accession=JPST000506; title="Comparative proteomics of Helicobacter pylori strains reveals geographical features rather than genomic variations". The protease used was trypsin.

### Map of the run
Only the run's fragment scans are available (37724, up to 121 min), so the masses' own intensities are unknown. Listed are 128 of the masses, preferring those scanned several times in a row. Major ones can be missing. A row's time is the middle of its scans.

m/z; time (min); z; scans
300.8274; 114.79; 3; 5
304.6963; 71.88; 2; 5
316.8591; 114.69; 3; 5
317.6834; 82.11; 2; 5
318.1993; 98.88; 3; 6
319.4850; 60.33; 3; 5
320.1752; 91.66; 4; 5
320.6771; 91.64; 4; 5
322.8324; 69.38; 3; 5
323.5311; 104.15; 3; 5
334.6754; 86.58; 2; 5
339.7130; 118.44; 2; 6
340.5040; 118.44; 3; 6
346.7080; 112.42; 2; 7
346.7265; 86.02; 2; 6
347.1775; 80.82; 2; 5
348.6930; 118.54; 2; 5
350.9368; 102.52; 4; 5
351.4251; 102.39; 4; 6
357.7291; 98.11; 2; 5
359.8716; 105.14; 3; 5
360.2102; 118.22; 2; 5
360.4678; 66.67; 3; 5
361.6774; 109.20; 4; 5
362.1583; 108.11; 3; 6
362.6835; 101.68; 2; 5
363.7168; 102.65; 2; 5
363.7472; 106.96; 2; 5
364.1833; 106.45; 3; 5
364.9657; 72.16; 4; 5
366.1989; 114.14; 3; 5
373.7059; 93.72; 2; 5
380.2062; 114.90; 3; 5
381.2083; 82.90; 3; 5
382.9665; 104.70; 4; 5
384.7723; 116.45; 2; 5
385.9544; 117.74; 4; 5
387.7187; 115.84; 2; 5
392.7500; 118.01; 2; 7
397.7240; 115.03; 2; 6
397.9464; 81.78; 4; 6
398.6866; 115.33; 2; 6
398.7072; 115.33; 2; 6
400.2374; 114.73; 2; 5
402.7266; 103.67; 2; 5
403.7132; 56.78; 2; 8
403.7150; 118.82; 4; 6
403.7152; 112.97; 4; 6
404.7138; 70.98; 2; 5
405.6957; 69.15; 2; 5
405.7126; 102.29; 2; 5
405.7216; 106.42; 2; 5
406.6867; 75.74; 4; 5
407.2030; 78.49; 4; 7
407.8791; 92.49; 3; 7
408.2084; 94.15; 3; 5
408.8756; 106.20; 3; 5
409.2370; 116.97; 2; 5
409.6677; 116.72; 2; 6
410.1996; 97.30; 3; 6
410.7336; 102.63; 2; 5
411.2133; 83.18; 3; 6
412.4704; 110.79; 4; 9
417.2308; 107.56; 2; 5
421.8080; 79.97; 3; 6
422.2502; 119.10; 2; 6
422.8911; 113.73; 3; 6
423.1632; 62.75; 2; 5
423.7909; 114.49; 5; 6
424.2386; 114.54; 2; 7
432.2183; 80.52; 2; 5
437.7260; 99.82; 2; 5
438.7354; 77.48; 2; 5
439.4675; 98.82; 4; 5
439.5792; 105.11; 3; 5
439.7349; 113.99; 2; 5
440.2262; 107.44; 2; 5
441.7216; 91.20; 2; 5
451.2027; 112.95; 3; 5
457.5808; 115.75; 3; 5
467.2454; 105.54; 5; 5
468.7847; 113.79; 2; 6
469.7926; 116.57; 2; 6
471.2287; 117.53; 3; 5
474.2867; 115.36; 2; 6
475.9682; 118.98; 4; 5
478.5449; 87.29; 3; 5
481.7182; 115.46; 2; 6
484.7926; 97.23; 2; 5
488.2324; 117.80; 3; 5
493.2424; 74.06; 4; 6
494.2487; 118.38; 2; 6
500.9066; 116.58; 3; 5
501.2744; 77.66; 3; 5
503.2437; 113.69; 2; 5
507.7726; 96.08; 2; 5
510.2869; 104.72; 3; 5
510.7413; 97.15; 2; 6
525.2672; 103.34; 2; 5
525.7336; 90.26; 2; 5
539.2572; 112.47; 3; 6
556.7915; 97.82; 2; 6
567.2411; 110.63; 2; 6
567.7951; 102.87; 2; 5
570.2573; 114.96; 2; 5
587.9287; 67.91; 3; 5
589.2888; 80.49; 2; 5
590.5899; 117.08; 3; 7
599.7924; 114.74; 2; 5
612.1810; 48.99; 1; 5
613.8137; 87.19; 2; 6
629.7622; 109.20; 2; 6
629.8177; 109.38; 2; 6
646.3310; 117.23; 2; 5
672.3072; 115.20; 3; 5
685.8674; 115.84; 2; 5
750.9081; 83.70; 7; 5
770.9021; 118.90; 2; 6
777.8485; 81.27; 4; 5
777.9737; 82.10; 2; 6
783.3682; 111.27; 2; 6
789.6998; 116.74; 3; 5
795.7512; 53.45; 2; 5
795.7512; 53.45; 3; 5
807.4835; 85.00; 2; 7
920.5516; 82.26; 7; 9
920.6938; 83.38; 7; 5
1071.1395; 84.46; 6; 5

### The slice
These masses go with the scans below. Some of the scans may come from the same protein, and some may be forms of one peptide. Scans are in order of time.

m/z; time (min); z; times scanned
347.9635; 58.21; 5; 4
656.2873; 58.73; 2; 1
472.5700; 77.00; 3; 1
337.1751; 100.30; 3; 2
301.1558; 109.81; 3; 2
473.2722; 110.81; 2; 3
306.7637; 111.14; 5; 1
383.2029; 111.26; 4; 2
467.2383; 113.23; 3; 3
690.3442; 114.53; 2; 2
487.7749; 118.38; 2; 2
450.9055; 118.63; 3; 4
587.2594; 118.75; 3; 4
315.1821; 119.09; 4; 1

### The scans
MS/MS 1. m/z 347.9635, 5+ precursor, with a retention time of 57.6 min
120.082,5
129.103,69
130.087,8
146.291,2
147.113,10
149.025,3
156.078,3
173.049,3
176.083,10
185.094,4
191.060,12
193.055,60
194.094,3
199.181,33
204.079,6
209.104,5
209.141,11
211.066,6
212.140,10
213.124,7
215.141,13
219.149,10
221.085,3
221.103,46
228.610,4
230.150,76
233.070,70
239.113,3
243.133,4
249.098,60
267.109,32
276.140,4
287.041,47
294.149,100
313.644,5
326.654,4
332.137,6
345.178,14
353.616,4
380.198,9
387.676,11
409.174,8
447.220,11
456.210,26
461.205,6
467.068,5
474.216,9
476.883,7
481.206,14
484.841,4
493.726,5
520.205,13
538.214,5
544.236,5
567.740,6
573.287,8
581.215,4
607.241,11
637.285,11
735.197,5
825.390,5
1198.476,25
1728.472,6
Matched peaks:
y1 +K: 147.113
y2 +M[+15.9949]: 294.149
y3 +D: 409.174
y4 +E: 538.214
y5 +V: 637.285
y6^2 +H: 387.676
y7^2 +H: 456.210
b7: 825.390
y1-H2O: 129.103
y1-NH3: 130.087
y2-CH4SO: 230.150
y2-H2O: 276.140
y3-CH4SO: 345.178
y4-CH4SO: 474.216
y4-H2O: 520.205
y5-CH4SO: 573.287
a2: 199.181
int. HVED: 481.206
Rank 1: IIEHM[+15.9949]NAHHVEDM[+15.9949]K 99%
From: Heme oxygenase HugZ (hugZ, O25087)

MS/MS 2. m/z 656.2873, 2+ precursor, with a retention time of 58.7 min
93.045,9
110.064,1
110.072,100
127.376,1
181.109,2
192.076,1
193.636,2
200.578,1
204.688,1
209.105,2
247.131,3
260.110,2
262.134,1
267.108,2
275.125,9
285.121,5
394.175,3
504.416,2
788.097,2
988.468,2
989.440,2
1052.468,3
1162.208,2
Matched peaks:
y10: 1052.468
b2 +MQ: 260.110
y10-CH4SO: 988.468
Rank 1: MQAM[+15.9949]DTATNNAK 60%
From: ATP synthase gamma chain (atpG, P56082), if the peptide is right

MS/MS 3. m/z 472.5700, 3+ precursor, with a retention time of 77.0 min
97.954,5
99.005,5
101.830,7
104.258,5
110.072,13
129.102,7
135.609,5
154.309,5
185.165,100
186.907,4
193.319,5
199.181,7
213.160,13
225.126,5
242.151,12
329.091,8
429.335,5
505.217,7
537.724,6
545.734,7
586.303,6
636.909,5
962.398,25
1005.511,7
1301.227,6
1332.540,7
Matched peaks:
y5: 586.303
y8 +DNM[+15.9949]: 962.398
y9^2 +Q: 545.734
b2 +VI: 213.160
y1-H2O: 129.102
a2: 185.165
int. IQ: 242.151
Imm-H: 110.072
Rank 1: VIIQDNM[+15.9949]HSNTK 90%
From: Flagellar hook-associated protein FlgL (flgL, A0A7K1NYG8)

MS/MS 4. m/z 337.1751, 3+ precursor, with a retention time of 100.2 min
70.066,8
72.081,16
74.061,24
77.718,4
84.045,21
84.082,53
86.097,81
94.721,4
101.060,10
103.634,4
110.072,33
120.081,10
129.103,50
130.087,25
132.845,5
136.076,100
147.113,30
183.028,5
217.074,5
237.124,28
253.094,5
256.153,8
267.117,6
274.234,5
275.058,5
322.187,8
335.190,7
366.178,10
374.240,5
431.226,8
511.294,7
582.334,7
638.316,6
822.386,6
Matched peaks:
y1 +K: 147.113
y1^2: 74.061
y3 +LN: 374.240
y4 +H: 511.294
y4^2: 256.153
y5 +A: 582.334
y1-H2O: 129.103
y1-NH3: 130.087
b6-H2O^2: 366.178
a2: 237.124
int. AHL: 322.187
Imm-K-NH3: 84.082
Imm-L/I: 86.097
Imm-H: 110.072
Imm-Y: 136.076
Rank 1: TYYAHLNK 95%
From: ToxR-activated gene (TagE) (BCM300_01588, A0A238GXD2)

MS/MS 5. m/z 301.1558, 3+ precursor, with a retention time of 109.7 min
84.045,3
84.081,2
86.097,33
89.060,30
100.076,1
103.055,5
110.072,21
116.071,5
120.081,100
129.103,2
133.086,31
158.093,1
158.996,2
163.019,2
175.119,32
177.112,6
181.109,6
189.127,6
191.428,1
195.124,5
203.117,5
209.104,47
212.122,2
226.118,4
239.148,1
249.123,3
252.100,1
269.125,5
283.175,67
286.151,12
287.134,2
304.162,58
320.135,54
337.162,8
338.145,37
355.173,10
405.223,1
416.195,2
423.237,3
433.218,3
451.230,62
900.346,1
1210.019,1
Matched peaks:
y1 +R: 175.119
y2 +E: 304.162
b2 +HA: 209.104
b3 +E: 338.145
b4 +I: 451.230
b4^2: 226.118
y1-NH3: 158.093
y2-H2O: 286.151
y2-NH3: 287.134
b3-H2O: 320.135
b4-H2O: 433.218
b6-H2O^2: 355.173
a2: 181.109
a4: 423.237
Imm-E-H2O: 84.045
Imm-L/I: 86.097
Imm-H: 110.072
Imm-F: 120.081
Rank 1: HAEIFER 98%
From: Flagellar protein FlgN (BB451_04730, A0A1V3BEU0)

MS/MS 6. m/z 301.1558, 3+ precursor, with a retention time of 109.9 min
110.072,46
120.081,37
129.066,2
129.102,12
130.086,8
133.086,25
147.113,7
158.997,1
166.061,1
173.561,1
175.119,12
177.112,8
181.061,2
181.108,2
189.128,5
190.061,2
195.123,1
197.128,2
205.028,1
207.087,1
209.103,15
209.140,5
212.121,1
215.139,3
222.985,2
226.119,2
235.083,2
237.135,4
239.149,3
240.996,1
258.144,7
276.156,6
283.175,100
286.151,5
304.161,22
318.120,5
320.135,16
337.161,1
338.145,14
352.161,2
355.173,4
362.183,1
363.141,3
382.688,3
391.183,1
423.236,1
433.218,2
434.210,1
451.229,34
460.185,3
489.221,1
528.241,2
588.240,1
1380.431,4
Same precursor as scan 5 and at about the same time. Shared peaks include that scan's b2, b3, b4, b4^2, y1 and y2.
Matched peaks:
y1 +R: 175.119
y2 +E: 304.161
b2 +HA: 209.103
b3 +E: 338.145
b4 +I: 451.229
b4^2: 226.119
y2-H2O: 286.151
b3-H2O: 320.135
b4-H2O: 433.218
b6-H2O^2: 355.173
a2: 181.108
a4: 423.236
Imm-H: 110.072
Imm-F: 120.081
Rank 1: HAEIFER 98%
From: Flagellar protein FlgN (BB451_04730, A0A1V3BEU0)

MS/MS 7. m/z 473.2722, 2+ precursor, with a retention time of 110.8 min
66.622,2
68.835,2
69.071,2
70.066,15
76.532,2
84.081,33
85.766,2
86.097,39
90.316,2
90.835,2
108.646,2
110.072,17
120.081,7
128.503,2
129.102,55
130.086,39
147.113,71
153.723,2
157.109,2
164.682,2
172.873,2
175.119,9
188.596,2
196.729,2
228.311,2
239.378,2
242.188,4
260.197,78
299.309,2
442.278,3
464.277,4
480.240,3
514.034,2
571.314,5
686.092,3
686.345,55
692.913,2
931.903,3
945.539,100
Matched peaks:
y1 +K: 147.113
y2 +I: 260.197
b4: 442.278
b5 +E: 571.314
b6 +D: 686.345
y1-H2O: 129.102
y1-NH3: 130.086
y2-H2O: 242.188
prec: 945.539
Imm-K-NH3: 84.081
Imm-L/I: 86.097
Rank 1: RVSVEDIK 95%
From: Efflux RND transporter permease subunit HefC (hefC, A0A7K1P0W8)

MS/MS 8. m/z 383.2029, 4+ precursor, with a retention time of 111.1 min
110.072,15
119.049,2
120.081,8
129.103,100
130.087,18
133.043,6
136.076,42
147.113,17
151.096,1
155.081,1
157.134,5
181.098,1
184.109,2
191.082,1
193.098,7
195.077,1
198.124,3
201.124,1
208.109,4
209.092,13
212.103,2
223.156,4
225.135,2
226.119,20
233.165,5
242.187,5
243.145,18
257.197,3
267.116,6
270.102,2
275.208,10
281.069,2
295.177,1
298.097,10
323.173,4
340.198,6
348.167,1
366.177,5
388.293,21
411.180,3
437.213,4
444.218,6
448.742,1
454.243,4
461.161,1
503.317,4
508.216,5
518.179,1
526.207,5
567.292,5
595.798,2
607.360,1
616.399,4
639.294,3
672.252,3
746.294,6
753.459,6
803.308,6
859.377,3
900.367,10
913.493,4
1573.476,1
Matched peaks:
y1 +K: 147.113
y2 +K: 275.208
y3 +L: 388.293
y4 +D: 503.317
y5 +I: 616.399
y6 +H: 753.459
y7 +C[+57.0215]: 913.493
y9^2 +GY: 567.292
y10^2 +G: 595.798
b2 +KN: 243.145
b3 +P: 340.198
b5 +GG: 454.243
y1-H2O: 129.103
y1-NH3: 130.087
y2-H2O: 257.197
y7-NH3^2: 448.742
b2-H2O: 225.135
b2-NH3: 226.119
b3-NH3: 323.173
b5-NH3: 437.213
int. PG: 155.081
int. NP-CO: 184.109
int. NP: 212.103
int. LK: 242.187
int. C[+57.0215]H-CO: 270.102
int. C[+57.0215]H: 298.097
int. HID: 366.177
int. C[+57.0215]HI: 411.180
int. YC[+57.0215]H: 461.161
int. GYC[+57.0215]H: 518.179
int. C[+57.0215]HID: 526.207
int. PGGYC[+57.0215]H: 672.252
Imm-H: 110.072
Imm-C(cam): 133.043
Imm-Y: 136.076
Rank 1: KNPGGYC[+57.0215]HIDLKK 99%
From: a variant or close relative of Peptide methionine sulfoxide reductase MsrA/MsrB (msrAB, Q9ZMK8)

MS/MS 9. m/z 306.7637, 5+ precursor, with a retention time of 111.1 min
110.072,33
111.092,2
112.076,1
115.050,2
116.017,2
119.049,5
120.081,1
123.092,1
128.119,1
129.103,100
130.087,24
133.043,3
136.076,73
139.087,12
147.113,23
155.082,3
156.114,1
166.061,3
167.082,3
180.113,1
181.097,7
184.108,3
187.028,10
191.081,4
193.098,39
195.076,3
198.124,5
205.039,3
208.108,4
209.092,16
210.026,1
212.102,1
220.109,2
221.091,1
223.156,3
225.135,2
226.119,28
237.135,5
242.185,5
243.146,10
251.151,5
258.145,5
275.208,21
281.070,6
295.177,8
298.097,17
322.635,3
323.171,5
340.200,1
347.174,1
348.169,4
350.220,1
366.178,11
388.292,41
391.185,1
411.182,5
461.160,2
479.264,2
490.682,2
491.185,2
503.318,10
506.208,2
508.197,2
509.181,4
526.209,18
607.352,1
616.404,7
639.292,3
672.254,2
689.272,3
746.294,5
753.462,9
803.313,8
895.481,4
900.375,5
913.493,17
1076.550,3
The same neutral mass as scan 8, in a different charge state and at about the same time. Recurring here: that scan's b3, y1, y2, y3, y4, y5, y6 and y7.
Matched peaks:
y1 +K: 147.113
y2 +K: 275.208
y3 +L: 388.292
y4 +D: 503.318
y5 +I: 616.404
y6 +H: 753.462
y7 +C[+57.0215]: 913.493
y8 +Y: 1076.550
b2 +KN: 243.146
b3 +P: 340.200
y1-H2O: 129.103
y1-NH3: 130.087
y7-H2O: 895.481
b2-H2O: 225.135
b2-NH3: 226.119
b3-NH3: 323.171
int. GG: 115.050
int. PG: 155.082
int. NP-CO: 184.108
int. GY-CO: 193.098
int. NP: 212.102
int. GY: 221.091
int. HI-CO: 223.156
int. LK: 242.185
int. HI: 251.151
int. C[+57.0215]H: 298.097
int. HID: 366.178
int. C[+57.0215]HI: 411.182
int. YC[+57.0215]H: 461.160
int. HIDL: 479.264
int. C[+57.0215]HID: 526.209
int. PGGYC[+57.0215]H: 672.254
Imm-H: 110.072
Imm-C(cam): 133.043
Imm-Y: 136.076
Rank 1: KNPGGYC[+57.0215]HIDLKK 99%
From: a variant or close relative of Peptide methionine sulfoxide reductase MsrA/MsrB (msrAB, Q9ZMK8)

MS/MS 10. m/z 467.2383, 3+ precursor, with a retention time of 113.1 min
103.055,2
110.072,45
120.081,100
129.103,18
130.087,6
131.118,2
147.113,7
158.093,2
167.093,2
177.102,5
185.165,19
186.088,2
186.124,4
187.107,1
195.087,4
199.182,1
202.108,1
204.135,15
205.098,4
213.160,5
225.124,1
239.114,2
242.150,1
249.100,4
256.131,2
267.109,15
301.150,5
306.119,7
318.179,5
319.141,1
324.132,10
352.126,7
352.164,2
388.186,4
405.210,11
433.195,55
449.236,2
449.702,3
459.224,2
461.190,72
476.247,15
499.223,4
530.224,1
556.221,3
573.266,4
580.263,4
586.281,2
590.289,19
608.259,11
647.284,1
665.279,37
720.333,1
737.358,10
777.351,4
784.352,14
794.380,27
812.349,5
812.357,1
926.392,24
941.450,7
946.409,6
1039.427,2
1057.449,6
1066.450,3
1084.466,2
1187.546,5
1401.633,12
Matched peaks:
y1 +K: 147.113
y4 +SNT: 449.236
y4^2: 225.124
y8: 946.409
y10 +IQ: 1187.546
b2 +VI: 213.160
y1-H2O: 129.103
y1-NH3: 130.087
y9-NH3: 1057.449
a2: 185.165
Imm-H: 110.072
Rank 1: VIIQDNMHSNTK 90%
From: Flagellar hook-associated protein FlgL (flgL, A0A7K1NYG8)

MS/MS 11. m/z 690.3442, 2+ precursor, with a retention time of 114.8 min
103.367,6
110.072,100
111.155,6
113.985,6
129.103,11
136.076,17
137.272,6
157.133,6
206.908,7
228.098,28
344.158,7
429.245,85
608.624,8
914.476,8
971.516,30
Matched peaks:
y4: 429.245
y8: 914.476
y9 +G: 971.516
y1-H2O: 129.103
b3-H2O: 228.098
Imm-Y: 136.076
Rank 1: STGYGEDLKPNAK 90%
From: Lipoprotein (HGK51_00405, A0ABD7CBN2)

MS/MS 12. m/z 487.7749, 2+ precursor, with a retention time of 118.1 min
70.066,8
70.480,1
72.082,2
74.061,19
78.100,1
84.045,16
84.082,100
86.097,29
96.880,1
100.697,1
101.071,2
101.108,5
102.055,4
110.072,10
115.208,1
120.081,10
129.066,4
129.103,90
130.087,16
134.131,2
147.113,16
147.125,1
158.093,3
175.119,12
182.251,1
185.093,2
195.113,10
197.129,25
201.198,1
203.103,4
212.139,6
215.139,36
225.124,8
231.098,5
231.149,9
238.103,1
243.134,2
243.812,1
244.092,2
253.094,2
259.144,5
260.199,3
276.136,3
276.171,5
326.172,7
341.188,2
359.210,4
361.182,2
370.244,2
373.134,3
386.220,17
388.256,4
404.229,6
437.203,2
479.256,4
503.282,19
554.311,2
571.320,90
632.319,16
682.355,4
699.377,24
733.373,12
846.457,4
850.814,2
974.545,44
Matched peaks:
y1 +R: 175.119
y3 +GE: 361.182
y5 +PL: 571.320
y6 +Q: 699.377
y7 +F: 846.457
b2 +KF: 276.171
b3 +Q: 404.229
y1-NH3: 158.093
y6-NH3: 682.355
y6-H2O^2: 341.188
b2-NH3: 259.144
b3-H2O: 386.220
a1: 101.108
prec-NH3^2: 479.256
prec: 974.545
Imm-P: 70.066
Imm-E-H2O: 84.045
Imm-K-NH3: 84.082
Imm-L/I: 86.097
Imm-Q: 101.071
Imm-E: 102.055
Imm-F: 120.081
Rank 1: KFQPLGER 98%
From: Co-chaperonin GroES (groES, P0A0R3)

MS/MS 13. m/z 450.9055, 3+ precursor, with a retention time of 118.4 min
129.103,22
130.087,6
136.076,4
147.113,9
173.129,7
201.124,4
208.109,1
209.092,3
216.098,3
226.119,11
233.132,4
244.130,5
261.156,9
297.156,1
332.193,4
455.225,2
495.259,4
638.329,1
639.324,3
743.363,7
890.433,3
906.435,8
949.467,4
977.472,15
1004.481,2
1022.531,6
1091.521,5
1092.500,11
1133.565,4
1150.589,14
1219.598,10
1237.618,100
Matched peaks:
y1 +K: 147.113
y2 +N: 261.156
y3 +A: 332.193
y4 +Y: 495.259
y7^2 +REE: 455.225
y8 +L: 1022.531
y9 +Q: 1150.589
y10 +S: 1237.618
b2 +IS: 201.124
y1-H2O: 129.103
y1-NH3: 130.087
y2-NH3: 244.130
y9-NH3: 1133.565
y10-H2O: 1219.598
a2: 173.129
int. SQ: 216.098
Imm-Y: 136.076
Rank 1: ISQLREEYANK 90% or LSQLREEYANK 5%
Leucine and isoleucine cannot be told apart here.
From: a variant or close relative of Cytotoxin associated protein A (cagA, Q60FQ7)

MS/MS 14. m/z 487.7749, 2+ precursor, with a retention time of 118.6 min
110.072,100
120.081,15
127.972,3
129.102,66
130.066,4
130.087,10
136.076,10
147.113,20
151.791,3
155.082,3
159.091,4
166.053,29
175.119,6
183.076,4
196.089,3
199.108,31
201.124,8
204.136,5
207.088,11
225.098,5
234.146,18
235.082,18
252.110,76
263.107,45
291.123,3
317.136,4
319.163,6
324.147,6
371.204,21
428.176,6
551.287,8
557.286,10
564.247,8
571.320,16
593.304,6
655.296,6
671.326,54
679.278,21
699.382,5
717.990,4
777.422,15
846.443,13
The same precursor as scan 12. The peaks in common include that scan's y1, y5, y6 and y7.
Matched peaks:
y1 +R: 175.119
y5: 571.320
y6 +Q: 699.382
y7 +F: 846.443
Imm-F: 120.081
Rank 1: KFQPLGER 90%
From: Co-chaperonin GroES (groES, P0A0R3)

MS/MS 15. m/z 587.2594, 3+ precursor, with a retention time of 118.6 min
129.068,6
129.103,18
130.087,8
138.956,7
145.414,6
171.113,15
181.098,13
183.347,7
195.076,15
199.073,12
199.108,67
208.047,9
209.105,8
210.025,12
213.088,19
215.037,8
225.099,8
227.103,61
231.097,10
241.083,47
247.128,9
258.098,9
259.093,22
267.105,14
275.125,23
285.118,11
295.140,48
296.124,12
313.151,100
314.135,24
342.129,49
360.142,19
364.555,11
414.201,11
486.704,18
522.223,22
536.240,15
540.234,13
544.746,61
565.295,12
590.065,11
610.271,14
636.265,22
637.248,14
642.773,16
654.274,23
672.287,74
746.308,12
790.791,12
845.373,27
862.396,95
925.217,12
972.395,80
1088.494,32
Matched peaks:
y8: 862.396
y10 +PE: 1088.494
y10^2: 544.746
b2 +EE: 259.093
b3 +T: 360.142
b6 +PTN: 672.287
y8-NH3: 845.373
y10-NH3^2: 536.240
b2-H2O: 241.083
b3-H2O: 342.129
b5-H2O: 540.234
b6-H2O: 654.274
a2: 231.097
int. PTN-H2O: 295.140
int. PES-H2O: 296.124
int. PTN: 313.151
int. PES: 314.135
int. TPTN: 414.201
Rank 1: EETPTNPESNKGDENV 90%
From: NADH-quinone oxidoreductase subunit I (nuoI, O25858)

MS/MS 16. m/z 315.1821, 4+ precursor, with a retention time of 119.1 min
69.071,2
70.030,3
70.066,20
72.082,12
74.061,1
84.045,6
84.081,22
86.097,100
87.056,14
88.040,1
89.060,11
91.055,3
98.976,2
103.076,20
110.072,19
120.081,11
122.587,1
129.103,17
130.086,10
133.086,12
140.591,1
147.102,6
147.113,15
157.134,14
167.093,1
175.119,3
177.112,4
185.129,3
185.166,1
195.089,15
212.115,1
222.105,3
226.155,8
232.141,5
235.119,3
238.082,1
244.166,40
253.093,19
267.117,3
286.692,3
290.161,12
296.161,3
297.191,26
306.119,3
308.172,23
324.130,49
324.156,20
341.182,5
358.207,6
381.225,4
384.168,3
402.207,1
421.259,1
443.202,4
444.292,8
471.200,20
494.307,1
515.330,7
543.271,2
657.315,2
Matched peaks:
y1 +K: 147.113
y1^2: 74.061
y2 +P: 244.166
y2^2: 122.587
y3 +H: 381.225
y4 +L: 494.307
b2 +HG: 195.089
b3 +I: 308.172
b4 +L: 421.259
y1-H2O: 129.103
y1-NH3: 130.086
y2-H2O: 226.155
b3-H2O: 290.161
a2: 167.093
int. HP: 235.119
Imm-P: 70.066
Imm-Q-NH3: 84.045
Imm-K-NH3: 84.081
Imm-L/I: 86.097
Imm-N: 87.056
Imm-H: 110.072
Rank 1: HGILNQTLHPK 99%
From: Tyrosine--tRNA ligase (tyrS, P56417)

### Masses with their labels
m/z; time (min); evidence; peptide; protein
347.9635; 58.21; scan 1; IIEHM[+15.9949]NAHHVEDM[+15.9949]K; hugZ
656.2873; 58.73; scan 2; MQAM[+15.9949]DTATNNAK (uncertain); atpG, if the peptide is right
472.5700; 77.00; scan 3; VIIQDNM[+15.9949]HSNTK; flgL
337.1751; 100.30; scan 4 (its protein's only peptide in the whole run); TYYAHLNK; ToxR-activated gene (TagE) (A0A238GXD2) (rests on one peptide)
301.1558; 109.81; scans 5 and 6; HAEIFER; Flagellar protein FlgN (A0A1V3BEU0)
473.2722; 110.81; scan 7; RVSVEDIK; hefC
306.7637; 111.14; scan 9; KNPGGYC[+57.0215]HIDLKK; a variant or close relative of msrAB
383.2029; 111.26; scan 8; KNPGGYC[+57.0215]HIDLKK; a variant or close relative of msrAB
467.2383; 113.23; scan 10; VIIQDNMHSNTK; flgL
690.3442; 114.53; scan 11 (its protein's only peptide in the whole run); STGYGEDLKPNAK; Lipoprotein (A0ABD7CBN2) (rests on one peptide)
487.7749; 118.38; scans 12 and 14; KFQPLGER; groES
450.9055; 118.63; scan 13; ISQLREEYANK; a variant or close relative of cagA
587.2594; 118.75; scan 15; EETPTNPESNKGDENV; nuoI
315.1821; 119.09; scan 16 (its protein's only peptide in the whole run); HGILNQTLHPK; tyrS (rests on one peptide)